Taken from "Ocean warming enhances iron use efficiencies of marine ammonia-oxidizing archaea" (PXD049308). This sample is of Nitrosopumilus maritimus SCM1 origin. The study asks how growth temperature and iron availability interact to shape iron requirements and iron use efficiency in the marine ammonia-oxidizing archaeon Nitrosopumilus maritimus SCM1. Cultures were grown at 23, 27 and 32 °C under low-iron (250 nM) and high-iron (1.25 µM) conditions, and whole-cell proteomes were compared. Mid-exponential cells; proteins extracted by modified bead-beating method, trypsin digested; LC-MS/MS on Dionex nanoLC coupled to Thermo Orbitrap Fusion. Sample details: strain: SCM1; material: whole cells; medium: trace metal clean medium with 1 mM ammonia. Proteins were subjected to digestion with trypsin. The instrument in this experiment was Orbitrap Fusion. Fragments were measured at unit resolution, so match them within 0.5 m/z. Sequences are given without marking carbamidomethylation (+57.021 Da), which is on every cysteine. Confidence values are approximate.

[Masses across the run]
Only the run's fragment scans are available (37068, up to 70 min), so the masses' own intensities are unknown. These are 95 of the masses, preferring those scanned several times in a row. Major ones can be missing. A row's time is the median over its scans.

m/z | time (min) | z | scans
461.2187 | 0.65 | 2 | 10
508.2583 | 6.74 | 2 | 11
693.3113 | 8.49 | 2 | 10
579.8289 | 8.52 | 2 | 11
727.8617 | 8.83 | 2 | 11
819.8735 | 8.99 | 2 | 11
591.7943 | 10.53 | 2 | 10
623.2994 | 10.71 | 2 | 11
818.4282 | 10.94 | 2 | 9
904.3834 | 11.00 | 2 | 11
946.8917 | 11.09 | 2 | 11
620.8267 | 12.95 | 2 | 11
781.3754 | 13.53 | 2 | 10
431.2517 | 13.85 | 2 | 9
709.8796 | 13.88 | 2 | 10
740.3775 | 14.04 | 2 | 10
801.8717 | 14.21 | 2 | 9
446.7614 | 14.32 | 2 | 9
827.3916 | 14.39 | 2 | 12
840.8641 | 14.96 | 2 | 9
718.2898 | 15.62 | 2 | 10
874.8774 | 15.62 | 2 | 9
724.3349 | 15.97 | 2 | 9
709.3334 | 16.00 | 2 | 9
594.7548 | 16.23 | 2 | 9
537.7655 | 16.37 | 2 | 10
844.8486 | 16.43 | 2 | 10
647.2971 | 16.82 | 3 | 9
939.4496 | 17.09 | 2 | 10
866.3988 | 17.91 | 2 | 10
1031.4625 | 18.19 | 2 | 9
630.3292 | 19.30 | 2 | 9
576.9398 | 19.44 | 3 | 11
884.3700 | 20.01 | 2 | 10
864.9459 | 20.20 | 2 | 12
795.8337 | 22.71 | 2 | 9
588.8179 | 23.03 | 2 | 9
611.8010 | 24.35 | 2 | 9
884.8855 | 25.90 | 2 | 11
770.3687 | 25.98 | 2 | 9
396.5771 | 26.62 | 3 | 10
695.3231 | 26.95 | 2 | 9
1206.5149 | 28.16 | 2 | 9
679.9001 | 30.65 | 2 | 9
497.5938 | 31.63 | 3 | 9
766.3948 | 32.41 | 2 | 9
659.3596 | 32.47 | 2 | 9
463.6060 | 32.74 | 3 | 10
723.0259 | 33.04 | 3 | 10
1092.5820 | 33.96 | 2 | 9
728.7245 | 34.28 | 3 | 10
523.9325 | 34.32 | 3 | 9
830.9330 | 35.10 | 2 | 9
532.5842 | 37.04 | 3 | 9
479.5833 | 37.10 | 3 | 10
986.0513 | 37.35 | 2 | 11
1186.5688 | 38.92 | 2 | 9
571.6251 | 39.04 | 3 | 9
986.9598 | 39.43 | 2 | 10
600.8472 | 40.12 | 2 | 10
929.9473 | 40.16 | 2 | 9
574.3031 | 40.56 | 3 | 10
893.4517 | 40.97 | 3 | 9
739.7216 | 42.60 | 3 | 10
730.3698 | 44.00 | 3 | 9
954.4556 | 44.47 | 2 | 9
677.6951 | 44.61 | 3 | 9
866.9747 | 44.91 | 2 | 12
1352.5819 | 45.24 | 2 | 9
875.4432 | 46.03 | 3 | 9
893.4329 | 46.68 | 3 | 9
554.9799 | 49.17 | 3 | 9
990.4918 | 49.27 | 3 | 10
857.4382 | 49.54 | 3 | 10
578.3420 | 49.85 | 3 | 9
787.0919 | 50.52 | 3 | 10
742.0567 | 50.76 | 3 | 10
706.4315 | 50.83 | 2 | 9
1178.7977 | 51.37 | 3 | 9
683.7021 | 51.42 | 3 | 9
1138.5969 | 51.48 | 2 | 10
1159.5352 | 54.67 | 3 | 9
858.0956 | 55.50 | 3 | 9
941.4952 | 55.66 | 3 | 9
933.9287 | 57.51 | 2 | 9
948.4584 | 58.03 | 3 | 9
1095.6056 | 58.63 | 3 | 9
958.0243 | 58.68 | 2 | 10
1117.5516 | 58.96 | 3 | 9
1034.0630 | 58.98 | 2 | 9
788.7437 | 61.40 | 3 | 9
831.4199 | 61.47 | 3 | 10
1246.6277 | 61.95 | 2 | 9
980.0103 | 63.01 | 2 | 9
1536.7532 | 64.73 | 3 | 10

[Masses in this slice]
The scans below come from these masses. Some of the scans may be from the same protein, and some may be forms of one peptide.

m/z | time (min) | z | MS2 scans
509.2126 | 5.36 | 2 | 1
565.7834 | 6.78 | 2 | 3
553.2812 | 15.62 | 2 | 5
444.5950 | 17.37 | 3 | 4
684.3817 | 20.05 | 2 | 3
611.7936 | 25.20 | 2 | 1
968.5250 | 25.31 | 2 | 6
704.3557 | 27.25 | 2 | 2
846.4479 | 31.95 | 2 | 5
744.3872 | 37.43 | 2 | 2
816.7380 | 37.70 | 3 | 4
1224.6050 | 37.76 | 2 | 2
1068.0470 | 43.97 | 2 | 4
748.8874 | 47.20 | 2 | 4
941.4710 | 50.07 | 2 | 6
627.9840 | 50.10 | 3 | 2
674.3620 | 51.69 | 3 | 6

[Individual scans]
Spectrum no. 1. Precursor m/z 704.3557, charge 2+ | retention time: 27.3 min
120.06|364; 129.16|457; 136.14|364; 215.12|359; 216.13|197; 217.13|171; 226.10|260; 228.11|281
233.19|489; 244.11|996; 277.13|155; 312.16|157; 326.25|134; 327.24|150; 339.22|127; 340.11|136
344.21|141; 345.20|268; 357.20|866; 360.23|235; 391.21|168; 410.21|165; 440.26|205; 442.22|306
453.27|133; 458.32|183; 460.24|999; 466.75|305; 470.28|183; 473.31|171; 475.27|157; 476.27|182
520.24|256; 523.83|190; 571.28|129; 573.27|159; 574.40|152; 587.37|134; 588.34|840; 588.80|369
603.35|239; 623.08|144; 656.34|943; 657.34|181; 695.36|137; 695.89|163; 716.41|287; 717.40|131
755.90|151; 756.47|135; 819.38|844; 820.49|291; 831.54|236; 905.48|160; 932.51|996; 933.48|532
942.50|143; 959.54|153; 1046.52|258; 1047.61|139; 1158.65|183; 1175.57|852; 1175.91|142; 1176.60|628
Labelled peaks: 120.06 (y1) | 233.19 (y2) | 476.27 (y4) | 217.13 (b2) | 345.20 (b3) | 460.24 (b4) | 656.34 (b6) | 819.38 (b7) | 410.21 (b7^2) | 932.51 (b8) | 466.75 (b8^2) | 1046.52 (b9) | 1175.57 (b10) | 588.34 (b10^2) | 215.12 (y2-H2O) | 344.21 (y3-H2O) | 571.28 (y5-H2O) | 327.24 (b3-H2O) | 442.22 (b4-H2O) | 695.36 (p-H2O^2) | 136.14 (imm. Y) | 657.34 (b6 13C) | 820.49 (b7 13C) | 933.48 (b8 13C) | 1047.61 (b9 13C)
Rank 1: TDKDPVYLNELT
Reliability: 0.99

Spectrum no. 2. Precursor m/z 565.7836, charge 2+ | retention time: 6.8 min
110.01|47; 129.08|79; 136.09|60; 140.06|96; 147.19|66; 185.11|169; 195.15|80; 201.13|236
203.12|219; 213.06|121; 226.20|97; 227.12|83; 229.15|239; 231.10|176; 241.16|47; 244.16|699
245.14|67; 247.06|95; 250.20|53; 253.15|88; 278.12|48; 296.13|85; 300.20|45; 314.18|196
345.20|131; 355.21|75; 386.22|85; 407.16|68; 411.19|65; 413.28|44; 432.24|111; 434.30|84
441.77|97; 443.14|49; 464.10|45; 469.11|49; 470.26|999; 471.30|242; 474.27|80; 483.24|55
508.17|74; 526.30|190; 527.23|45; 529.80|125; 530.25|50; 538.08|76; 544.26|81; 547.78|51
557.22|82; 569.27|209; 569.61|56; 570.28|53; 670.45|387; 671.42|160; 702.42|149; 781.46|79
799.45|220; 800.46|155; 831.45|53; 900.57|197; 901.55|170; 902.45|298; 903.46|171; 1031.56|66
Labelled peaks: 147.19 (y1) | 244.16 (y2) | 470.26 (y4) | 569.27 (y5) | 670.45 (y6) | 799.45 (y7) | 900.57 (y8) | 231.10 (b2) | 129.08 (y1-H2O) | 226.20 (y2-H2O) | 355.21 (y3-H2O) | 781.46 (y7-H2O) | 441.77 (y8-H2O^2) | 213.06 (b2-H2O) | 314.18 (b3-H2O) | 443.14 (b4-H2O) | 544.26 (b5-H2O) | 203.12 (a2) | 471.30 (y4 13C) | 671.42 (y6 13C)
Rank 1: ETTETVPEPK
Reliability: 0.99

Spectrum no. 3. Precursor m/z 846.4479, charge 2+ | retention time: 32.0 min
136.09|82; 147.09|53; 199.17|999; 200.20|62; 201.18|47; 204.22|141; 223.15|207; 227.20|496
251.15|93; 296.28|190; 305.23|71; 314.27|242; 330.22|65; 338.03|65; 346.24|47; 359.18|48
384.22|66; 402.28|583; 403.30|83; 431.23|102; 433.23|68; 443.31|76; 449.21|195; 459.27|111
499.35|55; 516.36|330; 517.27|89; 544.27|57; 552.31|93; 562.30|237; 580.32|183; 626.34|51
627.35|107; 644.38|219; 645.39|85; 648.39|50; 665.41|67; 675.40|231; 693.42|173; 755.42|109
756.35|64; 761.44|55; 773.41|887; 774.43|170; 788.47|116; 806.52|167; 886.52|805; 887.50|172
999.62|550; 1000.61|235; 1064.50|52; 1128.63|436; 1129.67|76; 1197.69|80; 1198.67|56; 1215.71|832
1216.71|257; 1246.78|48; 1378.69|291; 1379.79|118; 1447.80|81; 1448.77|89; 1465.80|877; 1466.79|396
Labelled peaks: 147.09 (y1) | 204.22 (y2) | 305.23 (y3) | 402.28 (y4) | 516.36 (y5) | 644.38 (y6) | 773.41 (y7) | 886.52 (y8) | 999.62 (y9) | 1128.63 (y10) | 1215.71 (y11) | 1378.69 (y12) | 1465.80 (y13) | 227.20 (b2) | 314.27 (b3) | 693.42 (b6) | 806.52 (b7) | 384.22 (y4-H2O) | 499.35 (y5-NH3) | 626.34 (y6-H2O) | 627.35 (y6-NH3) | 755.42 (y7-H2O) | 1197.69 (y11-H2O) | 1447.80 (y13-H2O) | 1448.77 (y13-NH3) | 296.28 (b3-H2O) | 459.27 (b4-H2O) | 675.40 (b6-H2O) | 788.47 (b7-H2O) | 199.17 (a2) | 665.41 (a6) | 136.09 (imm. Y) | 403.30 (y4 13C) | 517.27 (y5 13C) | 645.39 (y6 13C) | 774.43 (y7 13C) | 887.50 (y8 13C) | 1000.61 (y9 13C) | 1129.67 (y10 13C) | 1216.71 (y11 13C) | 1379.79 (y12 13C) | 1466.79 (y13 13C)
Rank 1: LISYSELIEQNPTGK
Reliability: 0.99

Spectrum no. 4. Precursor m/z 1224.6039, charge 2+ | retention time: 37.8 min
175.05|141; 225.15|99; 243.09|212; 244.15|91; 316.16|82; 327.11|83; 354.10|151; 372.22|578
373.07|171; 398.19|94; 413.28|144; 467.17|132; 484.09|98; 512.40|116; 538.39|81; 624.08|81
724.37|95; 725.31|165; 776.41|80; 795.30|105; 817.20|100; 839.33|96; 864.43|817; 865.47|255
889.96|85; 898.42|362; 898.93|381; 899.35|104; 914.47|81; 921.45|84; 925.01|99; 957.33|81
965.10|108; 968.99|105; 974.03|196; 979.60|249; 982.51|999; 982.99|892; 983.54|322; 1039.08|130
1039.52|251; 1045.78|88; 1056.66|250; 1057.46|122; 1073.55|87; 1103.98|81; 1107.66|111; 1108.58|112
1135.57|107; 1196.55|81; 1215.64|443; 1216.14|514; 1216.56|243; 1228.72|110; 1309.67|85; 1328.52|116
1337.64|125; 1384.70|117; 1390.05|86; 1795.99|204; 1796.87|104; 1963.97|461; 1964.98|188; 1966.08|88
Labelled peaks: 175.05 (y1) | 864.43 (y7) | 979.60 (y8) | 1107.66 (y9) | 1337.64 (y11) | 776.41 (y13^2) | 1795.99 (y15) | 898.93 (y15^2) | 1963.97 (y17) | 982.51 (y17^2) | 1039.08 (y18^2) | 243.09 (b2) | 372.22 (b3) | 225.15 (b2-H2O) | 354.10 (b3-H2O) | 467.17 (b4-H2O) | 1215.64 (p-H2O^2) | 373.07 (b3 13C) | 865.47 (y7 13C) | 1796.87 (y15 13C) | 1964.98 (y17 13C)
Rank 1: ELEIPAPFVDETKDPQSYVDR
Reliability: 0.99

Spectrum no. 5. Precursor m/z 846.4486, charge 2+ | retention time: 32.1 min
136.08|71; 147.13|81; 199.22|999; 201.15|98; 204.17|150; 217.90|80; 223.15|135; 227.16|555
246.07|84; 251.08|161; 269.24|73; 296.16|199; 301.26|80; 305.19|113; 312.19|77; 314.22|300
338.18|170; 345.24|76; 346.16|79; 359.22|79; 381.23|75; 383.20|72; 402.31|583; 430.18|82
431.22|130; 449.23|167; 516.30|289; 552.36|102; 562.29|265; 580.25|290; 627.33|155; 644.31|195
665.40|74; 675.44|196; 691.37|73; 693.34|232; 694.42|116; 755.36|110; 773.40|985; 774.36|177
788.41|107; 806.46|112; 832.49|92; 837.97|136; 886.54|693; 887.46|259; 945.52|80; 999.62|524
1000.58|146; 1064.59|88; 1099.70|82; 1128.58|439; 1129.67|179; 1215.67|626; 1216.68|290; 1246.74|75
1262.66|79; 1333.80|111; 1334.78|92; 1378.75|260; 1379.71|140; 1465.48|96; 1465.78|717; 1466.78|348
The same precursor as scan 3 and at about the same time. Shared peaks include that scan's y6, y7, y8, y9, y10, y11, y12 and y13.
Labelled peaks: 147.13 (y1) | 204.17 (y2) | 305.19 (y3) | 402.31 (y4) | 516.30 (y5) | 644.31 (y6) | 773.40 (y7) | 886.54 (y8) | 999.62 (y9) | 1128.58 (y10) | 1215.67 (y11) | 1378.75 (y12) | 1465.78 (y13) | 227.16 (b2) | 314.22 (b3) | 693.34 (b6) | 806.46 (b7) | 627.33 (y6-NH3) | 755.36 (y7-H2O) | 296.16 (b3-H2O) | 675.44 (b6-H2O) | 788.41 (b7-H2O) | 199.22 (a2) | 449.23 (a4) | 665.40 (a6) | 1262.66 (a11) | 136.08 (imm. Y) | 694.42 (b6 13C) | 774.36 (y7 13C) | 887.46 (y8 13C) | 1000.58 (y9 13C) | 1129.67 (y10 13C) | 1216.68 (y11 13C) | 1379.71 (y12 13C) | 1466.78 (y13 13C)
Rank 1: LISYSELIEQNPTGK
Reliability: 0.99

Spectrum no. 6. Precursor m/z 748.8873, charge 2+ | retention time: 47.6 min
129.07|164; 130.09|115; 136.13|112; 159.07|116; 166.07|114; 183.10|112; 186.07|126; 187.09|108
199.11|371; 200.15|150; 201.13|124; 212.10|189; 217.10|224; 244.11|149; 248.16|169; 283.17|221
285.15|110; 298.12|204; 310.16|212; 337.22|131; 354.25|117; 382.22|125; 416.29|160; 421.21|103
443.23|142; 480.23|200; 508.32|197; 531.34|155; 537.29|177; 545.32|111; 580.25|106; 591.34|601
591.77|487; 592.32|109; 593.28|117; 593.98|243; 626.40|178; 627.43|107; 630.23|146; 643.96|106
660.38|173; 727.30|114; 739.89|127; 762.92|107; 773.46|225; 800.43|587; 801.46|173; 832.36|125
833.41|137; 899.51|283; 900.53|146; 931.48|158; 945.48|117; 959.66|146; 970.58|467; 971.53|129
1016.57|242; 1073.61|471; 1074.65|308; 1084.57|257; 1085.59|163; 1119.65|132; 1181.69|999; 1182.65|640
Labelled peaks: 248.16 (y2) | 508.32 (y4) | 800.43 (y6) | 899.51 (y7) | 970.58 (y8) | 1084.57 (y9) | 1181.69 (y10) | 591.34 (y10^2) | 217.10 (b2) | 129.07 (y1-H2O) | 199.11 (b2-H2O) | 298.12 (b3-H2O) | 580.25 (b6-H2O) | 739.89 (p-H2O^2) | 136.13 (imm. Y) | 801.46 (y6 13C) | 900.53 (y7 13C) | 971.53 (y8 13C) | 1085.59 (y9 13C) | 1182.65 (y10 13C)
Rank 1: ESVPNAVYEFLTK
Reliability: 0.99

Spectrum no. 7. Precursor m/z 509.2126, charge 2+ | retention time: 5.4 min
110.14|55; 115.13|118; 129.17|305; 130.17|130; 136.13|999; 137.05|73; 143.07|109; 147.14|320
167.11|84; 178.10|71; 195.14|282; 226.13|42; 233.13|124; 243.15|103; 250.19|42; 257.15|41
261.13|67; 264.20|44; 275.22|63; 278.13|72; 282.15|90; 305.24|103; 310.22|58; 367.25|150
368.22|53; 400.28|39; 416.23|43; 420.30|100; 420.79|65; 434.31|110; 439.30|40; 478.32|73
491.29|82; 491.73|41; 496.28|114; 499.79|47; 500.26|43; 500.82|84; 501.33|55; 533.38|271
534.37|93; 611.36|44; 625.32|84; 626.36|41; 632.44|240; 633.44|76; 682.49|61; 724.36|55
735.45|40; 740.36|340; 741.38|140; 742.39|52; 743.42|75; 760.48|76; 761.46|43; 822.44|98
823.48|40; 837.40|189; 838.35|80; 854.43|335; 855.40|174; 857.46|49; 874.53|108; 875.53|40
Labelled peaks: 147.14 (y1) | 310.22 (y2) | 367.25 (y3) | 496.28 (y4) | 625.32 (y5) | 740.36 (y6) | 854.43 (y7) | 278.13 (b2) | 129.17 (y1-H2O) | 478.32 (y4-H2O) | 837.40 (y7-NH3) | 261.13 (b2-NH3) | 250.19 (a2) | 500.26 (p-H2O^2) | 368.22 (y3 13C) | 626.36 (y5 13C) | 741.38 (y6 13C) | 838.35 (y7-NH3 13C) | 855.40 (y7 13C)
Rank 1: YNDEEGYK
Reliability: 0.99

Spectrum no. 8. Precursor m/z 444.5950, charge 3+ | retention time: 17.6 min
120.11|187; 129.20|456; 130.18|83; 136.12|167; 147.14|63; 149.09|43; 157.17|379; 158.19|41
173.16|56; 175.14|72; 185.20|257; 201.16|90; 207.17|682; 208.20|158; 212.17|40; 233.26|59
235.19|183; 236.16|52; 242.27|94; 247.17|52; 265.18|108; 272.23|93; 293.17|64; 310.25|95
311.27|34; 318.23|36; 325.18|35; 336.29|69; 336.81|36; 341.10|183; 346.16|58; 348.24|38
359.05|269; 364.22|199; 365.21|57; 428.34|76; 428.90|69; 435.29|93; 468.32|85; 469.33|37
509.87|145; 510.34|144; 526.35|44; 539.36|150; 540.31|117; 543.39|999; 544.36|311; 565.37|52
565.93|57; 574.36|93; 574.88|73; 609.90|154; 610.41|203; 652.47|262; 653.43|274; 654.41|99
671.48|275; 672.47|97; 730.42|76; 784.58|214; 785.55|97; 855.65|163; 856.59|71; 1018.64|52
Labelled peaks: 175.14 (y1) | 543.39 (y5) | 272.23 (y5^2) | 671.48 (y6) | 336.29 (y6^2) | 784.58 (y7) | 855.65 (y8) | 1018.64 (y9) | 509.87 (y9^2) | 574.36 (y10^2) | 609.90 (y11^2) | 185.20 (b2) | 526.35 (y5-NH3) | 653.43 (y6-H2O) | 565.37 (y10-H2O^2) | 157.17 (a2 or y1-H2O) | 136.12 (imm. Y) | 544.36 (y5 13C) | 654.41 (y6-H2O 13C) | 672.47 (y6 13C) | 785.55 (y7 13C) | 856.59 (y8 13C)
Rank 1: LAEYALKPSIAR
Reliability: 0.99

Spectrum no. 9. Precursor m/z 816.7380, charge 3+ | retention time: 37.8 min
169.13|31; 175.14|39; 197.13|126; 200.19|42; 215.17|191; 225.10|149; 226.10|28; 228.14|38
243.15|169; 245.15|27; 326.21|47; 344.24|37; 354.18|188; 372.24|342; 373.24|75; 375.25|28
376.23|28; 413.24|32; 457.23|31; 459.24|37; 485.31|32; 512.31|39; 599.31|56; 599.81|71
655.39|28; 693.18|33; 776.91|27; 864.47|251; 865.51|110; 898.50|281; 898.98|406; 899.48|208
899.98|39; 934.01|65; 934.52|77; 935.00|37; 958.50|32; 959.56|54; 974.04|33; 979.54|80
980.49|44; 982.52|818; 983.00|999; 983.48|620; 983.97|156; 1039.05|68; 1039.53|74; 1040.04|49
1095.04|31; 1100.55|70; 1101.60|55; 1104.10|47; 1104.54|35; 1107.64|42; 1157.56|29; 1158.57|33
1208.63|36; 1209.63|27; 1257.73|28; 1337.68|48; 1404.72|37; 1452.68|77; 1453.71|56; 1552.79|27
Same neutral mass as scan 4, at another charge and at about the same time. Recurring here: that scan's y1, y7, y8, y9, y11, y15^2, y17^2 and y18^2.
Labelled peaks: 175.14 (y1) | 864.47 (y7) | 979.54 (y8) | 1107.64 (y9) | 1208.63 (y10) | 1337.68 (y11) | 1452.68 (y12) | 898.50 (y15^2) | 934.01 (y16^2) | 982.52 (y17^2) | 1039.05 (y18^2) | 243.15 (b2) | 372.24 (b3) | 485.31 (b4) | 225.10 (b2-H2O) | 354.18 (b3-H2O) | 215.17 (a2) | 344.24 (a3) | 373.24 (b3 13C) | 865.51 (y7 13C) | 980.49 (y8 13C) | 1209.63 (y10 13C) | 1453.71 (y12 13C)
Rank 1: ELEIPAPFVDETKDPQSYVDR
Reliability: 0.99

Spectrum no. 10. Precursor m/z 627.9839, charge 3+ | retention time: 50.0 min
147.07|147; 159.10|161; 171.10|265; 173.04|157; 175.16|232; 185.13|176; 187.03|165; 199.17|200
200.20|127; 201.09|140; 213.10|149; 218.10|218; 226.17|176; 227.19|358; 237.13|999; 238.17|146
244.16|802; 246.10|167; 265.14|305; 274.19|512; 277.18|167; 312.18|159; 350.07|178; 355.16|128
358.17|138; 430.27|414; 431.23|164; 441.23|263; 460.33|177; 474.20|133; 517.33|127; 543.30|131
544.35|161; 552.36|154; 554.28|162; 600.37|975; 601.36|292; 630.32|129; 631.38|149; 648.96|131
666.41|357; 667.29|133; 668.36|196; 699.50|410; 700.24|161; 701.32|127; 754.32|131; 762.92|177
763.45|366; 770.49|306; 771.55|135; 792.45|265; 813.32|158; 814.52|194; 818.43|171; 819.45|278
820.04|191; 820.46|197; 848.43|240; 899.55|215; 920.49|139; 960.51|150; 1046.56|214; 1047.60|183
Labelled peaks: 147.07 (y1) | 244.16 (y2) | 430.27 (y4) | 543.30 (y5) | 600.37 (y6) | 699.50 (y7) | 770.49 (y8) | 899.55 (y9) | 1046.56 (y10) | 265.14 (b2) | 820.04 (b15^2) | 226.17 (y2-H2O) | 227.19 (y2-NH3) | 818.43 (b7-H2O) | 237.13 (a2) | 431.23 (y4 13C) | 601.36 (y6 13C) | 771.55 (y8 13C)
Rank 1: TYPEMTIFEAVGLGEPK
Reliability: 0.99

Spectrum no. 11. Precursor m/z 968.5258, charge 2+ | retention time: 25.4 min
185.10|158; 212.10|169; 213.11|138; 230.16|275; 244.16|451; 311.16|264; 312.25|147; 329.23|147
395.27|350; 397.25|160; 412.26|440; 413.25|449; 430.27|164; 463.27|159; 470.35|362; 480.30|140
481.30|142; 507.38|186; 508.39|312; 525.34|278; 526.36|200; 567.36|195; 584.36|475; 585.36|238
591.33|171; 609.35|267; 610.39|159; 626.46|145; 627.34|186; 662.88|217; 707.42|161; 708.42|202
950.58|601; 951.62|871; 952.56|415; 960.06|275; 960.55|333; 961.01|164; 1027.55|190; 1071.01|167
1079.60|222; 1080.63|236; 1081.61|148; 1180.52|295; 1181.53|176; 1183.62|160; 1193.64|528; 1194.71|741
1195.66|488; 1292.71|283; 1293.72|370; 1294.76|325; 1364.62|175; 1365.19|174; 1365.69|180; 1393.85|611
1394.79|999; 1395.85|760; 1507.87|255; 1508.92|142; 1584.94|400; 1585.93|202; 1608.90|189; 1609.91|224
Labelled peaks: 244.16 (y2) | 470.35 (y4) | 584.36 (y5) | 950.58 (y9) | 1079.60 (y10) | 1193.64 (y11) | 1292.71 (y12) | 1393.85 (y13) | 230.16 (b2) | 329.23 (b3) | 430.27 (b4) | 567.36 (y5-NH3) | 212.10 (b2-H2O) | 311.16 (b3-H2O) | 412.26 (b4-H2O) | 413.25 (b4-NH3) | 525.34 (b5-H2O) | 626.46 (b6-H2O) | 627.34 (b6-NH3) | 585.36 (y5 13C)
Rank 1: QTVTITVNEPVAVNPEPK
Reliability: 0.99

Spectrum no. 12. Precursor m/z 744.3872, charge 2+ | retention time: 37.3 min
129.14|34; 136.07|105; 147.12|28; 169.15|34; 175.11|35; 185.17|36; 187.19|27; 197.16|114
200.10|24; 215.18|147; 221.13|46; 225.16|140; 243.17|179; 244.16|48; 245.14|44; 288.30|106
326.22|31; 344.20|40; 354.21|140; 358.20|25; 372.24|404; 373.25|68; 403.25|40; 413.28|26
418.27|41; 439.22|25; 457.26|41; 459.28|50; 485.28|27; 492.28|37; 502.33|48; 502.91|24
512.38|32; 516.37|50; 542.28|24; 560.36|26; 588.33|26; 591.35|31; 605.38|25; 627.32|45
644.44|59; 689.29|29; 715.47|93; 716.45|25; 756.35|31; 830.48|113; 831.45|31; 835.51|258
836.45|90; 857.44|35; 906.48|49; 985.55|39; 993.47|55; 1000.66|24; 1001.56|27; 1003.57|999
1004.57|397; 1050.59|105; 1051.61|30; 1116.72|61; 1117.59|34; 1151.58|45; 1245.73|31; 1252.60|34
Against scan 9, the neutral mass is about 960.43 Da lighter. The peaks in common include scan 9's b2, b3 and b4. Shifted by that mass, divided by the ion's charge: scan 9's y9 to 147.12 (y1 here), y12 to 492.28 (y4 here), y15^2 to 418.27 (y7^2 here), y17^2 to 502.33 (y9^2 here).
Labelled peaks: 147.12 (y1) | 492.28 (y4) | 591.35 (y5) | 835.51 (y7) | 418.27 (y7^2) | 906.48 (y8) | 1003.57 (y9) | 502.33 (y9^2) | 1116.72 (y10) | 1245.73 (y11) | 243.17 (b2) | 372.24 (b3) | 485.28 (b4) | 129.14 (y1-H2O) | 985.55 (y9-H2O) | 225.16 (b2-H2O) | 354.21 (b3-H2O) | 215.18 (a2) | 344.20 (a3) | 457.26 (a4) | 373.25 (b3 13C) | 836.45 (y7 13C) | 1004.57 (y9 13C) | 1117.59 (y10 13C)
Rank 1: ELEIPAPFVDETK
Reliability: 0.99

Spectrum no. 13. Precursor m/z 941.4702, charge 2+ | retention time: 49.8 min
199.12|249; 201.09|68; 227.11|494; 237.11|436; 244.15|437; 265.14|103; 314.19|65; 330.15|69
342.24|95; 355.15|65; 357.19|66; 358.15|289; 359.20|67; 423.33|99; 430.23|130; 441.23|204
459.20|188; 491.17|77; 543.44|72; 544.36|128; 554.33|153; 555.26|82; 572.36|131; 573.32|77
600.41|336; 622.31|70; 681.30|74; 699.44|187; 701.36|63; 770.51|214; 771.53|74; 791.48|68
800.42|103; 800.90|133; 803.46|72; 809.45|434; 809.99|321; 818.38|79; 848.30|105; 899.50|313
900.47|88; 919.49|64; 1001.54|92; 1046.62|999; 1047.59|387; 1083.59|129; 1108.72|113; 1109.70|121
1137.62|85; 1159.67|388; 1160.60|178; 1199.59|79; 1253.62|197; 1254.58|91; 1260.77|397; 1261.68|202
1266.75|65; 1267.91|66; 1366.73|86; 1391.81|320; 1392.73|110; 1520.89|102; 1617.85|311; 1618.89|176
Same neutral mass as scan 10, in a different charge state and at about the same time. The peaks in common include scan 10's y2, y4, y5, y6, y7, y8, y9 and y10.
Labelled peaks: 244.15 (y2) | 430.23 (y4) | 543.44 (y5) | 600.41 (y6) | 699.44 (y7) | 770.51 (y8) | 899.50 (y9) | 1046.62 (y10) | 1159.67 (y11) | 1260.77 (y12) | 1391.81 (y13) | 1520.89 (y14) | 1617.85 (y15) | 809.45 (y15^2) | 265.14 (b2) | 491.17 (b4) | 622.31 (b5) | 355.15 (y3-H2O) | 681.30 (y7-H2O) | 800.42 (y15-H2O^2) | 818.38 (b7-H2O) | 237.11 (a2) | 771.53 (y8 13C) | 900.47 (y9 13C) | 1047.59 (y10 13C) | 1160.60 (y11 13C) | 1261.68 (y12 13C) | 1392.73 (y13 13C) | 1618.89 (y15 13C)
Rank 1: TYPEMTIFEAVGLGEPK
Reliability: 0.99

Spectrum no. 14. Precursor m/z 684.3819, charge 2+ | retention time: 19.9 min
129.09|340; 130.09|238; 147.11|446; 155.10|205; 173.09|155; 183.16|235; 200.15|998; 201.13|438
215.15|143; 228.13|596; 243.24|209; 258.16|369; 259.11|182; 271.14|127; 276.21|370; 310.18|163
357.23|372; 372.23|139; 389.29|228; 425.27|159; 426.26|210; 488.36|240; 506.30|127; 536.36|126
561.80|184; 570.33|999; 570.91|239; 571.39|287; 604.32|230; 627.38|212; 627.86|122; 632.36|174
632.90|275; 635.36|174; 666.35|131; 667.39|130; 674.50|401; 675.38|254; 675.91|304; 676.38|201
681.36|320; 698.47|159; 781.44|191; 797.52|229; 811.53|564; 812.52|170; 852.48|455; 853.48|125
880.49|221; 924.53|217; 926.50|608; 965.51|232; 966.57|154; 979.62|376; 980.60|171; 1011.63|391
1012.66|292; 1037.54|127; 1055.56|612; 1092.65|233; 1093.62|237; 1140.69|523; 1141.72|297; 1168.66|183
Labelled peaks: 147.11 (y1) | 276.21 (y2) | 389.29 (y3) | 488.36 (y4) | 674.50 (y6) | 811.53 (y7) | 924.53 (y8) | 1011.63 (y9) | 506.30 (y9^2) | 1140.69 (y10) | 570.91 (y10^2) | 627.38 (y11^2) | 228.13 (b2) | 357.23 (b3) | 781.44 (b7) | 880.49 (b8) | 979.62 (b9) | 1092.65 (b10) | 129.09 (y1-H2O) | 258.16 (y2-H2O) | 372.23 (y3-NH3) | 426.26 (b4-H2O) | 200.15 (a2) | 812.52 (y7 13C) | 980.60 (b9 13C) | 1012.66 (y9 13C) | 1141.72 (y10 13C)
Rank 1: NLESLHSVVIEK
Reliability: 0.99

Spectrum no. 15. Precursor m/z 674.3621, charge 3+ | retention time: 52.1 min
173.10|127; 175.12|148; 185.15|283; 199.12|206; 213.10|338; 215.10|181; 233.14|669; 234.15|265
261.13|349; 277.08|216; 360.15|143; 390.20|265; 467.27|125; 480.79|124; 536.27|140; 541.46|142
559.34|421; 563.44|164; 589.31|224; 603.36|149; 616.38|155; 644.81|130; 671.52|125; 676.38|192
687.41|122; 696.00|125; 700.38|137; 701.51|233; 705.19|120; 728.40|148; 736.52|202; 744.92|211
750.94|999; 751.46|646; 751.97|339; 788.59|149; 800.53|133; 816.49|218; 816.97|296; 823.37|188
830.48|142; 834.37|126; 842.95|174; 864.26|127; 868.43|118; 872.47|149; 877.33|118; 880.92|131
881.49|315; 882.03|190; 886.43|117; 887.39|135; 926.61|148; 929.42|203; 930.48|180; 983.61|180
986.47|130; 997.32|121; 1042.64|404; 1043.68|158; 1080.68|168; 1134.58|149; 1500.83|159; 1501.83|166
Labelled peaks: 175.12 (y3^2) | 559.34 (y5) | 687.41 (y6) | 800.53 (y7) | 1042.64 (y9) | 644.81 (y11^2) | 1500.83 (y13) | 750.94 (y13^2) | 816.49 (y14^2) | 261.13 (b2) | 390.20 (b3) | 233.14 (a2) | 880.92 (y15^2 or b15^2) | 1043.68 (y9 13C) | 1501.83 (y13 13C)
Rank 1: IFEMPDFVLELKPISDK
Reliability: 0.99

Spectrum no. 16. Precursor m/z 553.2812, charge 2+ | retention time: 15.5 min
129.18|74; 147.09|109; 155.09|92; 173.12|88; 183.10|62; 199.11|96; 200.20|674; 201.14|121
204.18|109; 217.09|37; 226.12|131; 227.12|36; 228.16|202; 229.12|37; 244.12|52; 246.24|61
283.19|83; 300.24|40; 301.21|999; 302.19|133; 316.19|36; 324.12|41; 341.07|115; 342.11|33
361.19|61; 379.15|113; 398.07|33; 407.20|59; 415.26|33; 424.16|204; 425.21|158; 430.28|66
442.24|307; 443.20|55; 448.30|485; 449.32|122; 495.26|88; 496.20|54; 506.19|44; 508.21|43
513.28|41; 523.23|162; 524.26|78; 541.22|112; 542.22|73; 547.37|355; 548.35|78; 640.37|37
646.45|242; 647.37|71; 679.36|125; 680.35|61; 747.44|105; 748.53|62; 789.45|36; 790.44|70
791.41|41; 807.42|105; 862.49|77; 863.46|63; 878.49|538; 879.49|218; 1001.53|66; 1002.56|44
Labelled peaks: 147.09 (y1) | 204.18 (y2) | 301.21 (y3) | 448.30 (y4) | 547.37 (y5) | 646.45 (y6) | 747.44 (y7) | 862.49 (y8) | 244.12 (b2) | 129.18 (y1-H2O) | 283.19 (y3-H2O) | 430.28 (y4-H2O) | 226.12 (b2-H2O) | 341.07 (b3-H2O) | 442.24 (b4-H2O) | 541.22 (b5-H2O) | 640.37 (b6-H2O) | 449.32 (y4 13C) | 548.35 (y5 13C) | 647.37 (y6 13C) | 748.53 (y7 13C)
Rank 1: ENDTVVFPGK
Reliability: 0.99

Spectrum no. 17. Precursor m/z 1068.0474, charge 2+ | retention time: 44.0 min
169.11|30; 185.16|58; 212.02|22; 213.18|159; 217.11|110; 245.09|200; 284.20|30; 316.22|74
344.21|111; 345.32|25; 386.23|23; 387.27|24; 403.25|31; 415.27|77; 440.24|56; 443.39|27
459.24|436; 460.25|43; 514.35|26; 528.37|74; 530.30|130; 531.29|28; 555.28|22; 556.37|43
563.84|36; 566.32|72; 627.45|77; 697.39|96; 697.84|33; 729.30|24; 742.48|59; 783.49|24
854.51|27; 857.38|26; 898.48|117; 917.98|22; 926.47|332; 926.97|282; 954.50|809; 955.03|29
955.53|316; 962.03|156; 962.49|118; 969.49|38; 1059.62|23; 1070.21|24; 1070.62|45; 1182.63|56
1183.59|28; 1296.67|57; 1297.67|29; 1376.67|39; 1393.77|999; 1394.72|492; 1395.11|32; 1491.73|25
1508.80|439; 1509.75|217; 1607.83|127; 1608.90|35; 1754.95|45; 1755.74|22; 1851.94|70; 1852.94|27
Labelled peaks: 403.25 (y3) | 566.32 (y4) | 729.30 (y5) | 857.38 (y6) | 954.50 (y7) | 1182.63 (y9) | 1296.67 (y10) | 1393.77 (y11) | 697.39 (y11^2) | 1508.80 (y12) | 1607.83 (y13) | 1754.95 (y14) | 1851.94 (y15) | 926.47 (y15^2) | 962.03 (y16^2) | 213.18 (b2) | 284.20 (b3) | 528.37 (b5) | 627.45 (b6) | 742.48 (b7) | 386.23 (y3-NH3) | 1376.67 (y11-NH3) | 1491.73 (y12-NH3) | 185.16 (a2) | 1183.59 (y9 13C) | 1297.67 (y10 13C) | 1394.72 (y11 13C) | 1509.75 (y12 13C) | 1608.90 (y13 13C) | 1852.94 (y15 13C)
Rank 1: VLAPFVDPNLDPQYYVER
Reliability: 0.99

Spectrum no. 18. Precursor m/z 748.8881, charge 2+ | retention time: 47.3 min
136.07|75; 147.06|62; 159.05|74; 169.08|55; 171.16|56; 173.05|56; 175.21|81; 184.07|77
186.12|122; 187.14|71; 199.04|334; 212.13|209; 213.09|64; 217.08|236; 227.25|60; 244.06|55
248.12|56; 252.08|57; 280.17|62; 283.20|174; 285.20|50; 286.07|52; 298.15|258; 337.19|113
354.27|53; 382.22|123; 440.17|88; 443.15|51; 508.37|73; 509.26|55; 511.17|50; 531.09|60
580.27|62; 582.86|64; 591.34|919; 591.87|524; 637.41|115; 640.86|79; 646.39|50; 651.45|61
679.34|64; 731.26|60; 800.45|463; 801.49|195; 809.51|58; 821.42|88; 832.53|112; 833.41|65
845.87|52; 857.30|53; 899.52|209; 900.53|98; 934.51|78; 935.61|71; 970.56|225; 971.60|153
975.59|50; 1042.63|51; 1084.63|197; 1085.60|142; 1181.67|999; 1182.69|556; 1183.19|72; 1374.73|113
The same precursor as scan 6 and at about the same time. Shared peaks include that scan's y2, y4, y6, y7, y8, y9, y10 and y10^2.
Labelled peaks: 147.06 (y1) | 248.12 (y2) | 508.37 (y4) | 637.41 (y5) | 800.45 (y6) | 899.52 (y7) | 970.56 (y8) | 1084.63 (y9) | 1181.67 (y10) | 591.34 (y10^2) | 640.86 (y11^2) | 217.08 (b2) | 199.04 (b2-H2O) | 298.15 (b3-H2O) | 580.27 (b6-H2O) | 679.34 (b7-H2O) | 832.53 (a8) | 136.07 (imm. Y) | 801.49 (y6 13C) | 900.53 (y7 13C) | 971.60 (y8 13C) | 1085.60 (y9 13C) | 1182.69 (y10 13C)
Rank 1: ESVPNAVYEFLTK
Reliability: 0.99

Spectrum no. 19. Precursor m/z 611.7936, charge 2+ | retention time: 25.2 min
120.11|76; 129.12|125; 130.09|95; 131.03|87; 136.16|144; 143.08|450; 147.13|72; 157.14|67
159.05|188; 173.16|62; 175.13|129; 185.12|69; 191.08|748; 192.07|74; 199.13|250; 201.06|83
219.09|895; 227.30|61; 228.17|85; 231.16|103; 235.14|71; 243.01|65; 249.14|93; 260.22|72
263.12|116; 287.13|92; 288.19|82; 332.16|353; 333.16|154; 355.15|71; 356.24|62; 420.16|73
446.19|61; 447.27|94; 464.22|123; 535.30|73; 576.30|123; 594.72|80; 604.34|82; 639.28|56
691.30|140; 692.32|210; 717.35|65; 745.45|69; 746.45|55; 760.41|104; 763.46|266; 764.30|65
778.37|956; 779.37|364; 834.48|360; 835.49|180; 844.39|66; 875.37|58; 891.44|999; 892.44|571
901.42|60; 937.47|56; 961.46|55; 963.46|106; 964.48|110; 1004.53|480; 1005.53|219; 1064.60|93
Labelled peaks: 147.13 (y1) | 333.16 (y2) | 447.27 (y3) | 576.30 (y4) | 691.30 (y5) | 778.37 (y6) | 891.44 (y7) | 446.19 (y7^2) | 1004.53 (y8) | 219.09 (b2) | 332.16 (b3) | 129.12 (y1-H2O) | 760.41 (y6-H2O) | 201.06 (b2-H2O) | 191.08 (a2) | 159.05 (imm. W) | 779.37 (y6 13C) | 892.44 (y7 13C) | 1005.53 (y8 13C)
Rank 1: SMIISDENWK
Reliability: 0.99

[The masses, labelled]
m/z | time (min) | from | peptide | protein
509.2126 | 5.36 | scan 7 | YNDEEGYK | Ig family protein (A9A2Z9)
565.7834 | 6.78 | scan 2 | ETTETVPEPK | Ig family protein (A9A2Z9)
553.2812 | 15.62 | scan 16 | ENDTVVFPGK | rpl18e
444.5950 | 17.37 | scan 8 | LAEYALKPSIAR | rpl18e
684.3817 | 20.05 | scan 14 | NLESLHSVVIEK | Transcriptional regulator, AsnC family (A9A580)
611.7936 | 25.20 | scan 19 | SMIISDENWK | Nicotinamide-nucleotide adenylyltransferase (A9A2E5)
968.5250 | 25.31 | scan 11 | QTVTITVNEPVAVNPEPK | Ig family protein (A9A2Z9)
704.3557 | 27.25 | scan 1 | TDKDPVYLNELT | Transcriptional regulator, AsnC family (A9A580)
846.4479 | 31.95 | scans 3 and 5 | LISYSELIEQNPTGK | rpl18e
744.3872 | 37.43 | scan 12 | ELEIPAPFVDETK | Ig family protein (A9A2Z9)
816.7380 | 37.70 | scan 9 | ELEIPAPFVDETKDPQSYVDR | Ig family protein (A9A2Z9)
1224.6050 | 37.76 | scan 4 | ELEIPAPFVDETKDPQSYVDR | Ig family protein (A9A2Z9)
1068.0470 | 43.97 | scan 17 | VLAPFVDPNLDPQYYVER | Ig family protein (A9A2Z9)
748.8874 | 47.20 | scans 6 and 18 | ESVPNAVYEFLTK | Nicotinamide-nucleotide adenylyltransferase (A9A2E5)
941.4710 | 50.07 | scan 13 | TYPEMTIFEAVGLGEPK | Ig family protein (A9A2Z9)
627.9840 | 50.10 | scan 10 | TYPEMTIFEAVGLGEPK | Ig family protein (A9A2Z9)
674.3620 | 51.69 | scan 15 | IFEMPDFVLELKPISDK | Ig family protein (A9A2Z9)

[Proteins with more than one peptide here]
- Scans 1 and 14: 2 peptides of Transcriptional regulator, AsnC family (Nmar_0383, A9A580). These scans cover residues 104-115 and 134-145 of its 145 residues.
- Scans 2, 4, 7, 9, 10, 11, 12, 13, 15 and 17: 8 peptides of Ig family protein (Nmar_0231, A9A2Z9). These scans cover residues 121-137, 211-238, 253-281, 355-372 and 386-402 of its 556 residues.
- Scans 3, 5, 8 and 16: 3 peptides of Large ribosomal subunit protein eL18 (rpl18e, A9A5C4). These scans cover residues 28-39, 53-62 and 95-109 of its 115 residues.
- Scans 6, 18 and 19: 2 peptides of Nicotinamide-nucleotide adenylyltransferase (Nmar_0960, A9A2E5). These scans cover residues 134-156 of its 176 residues.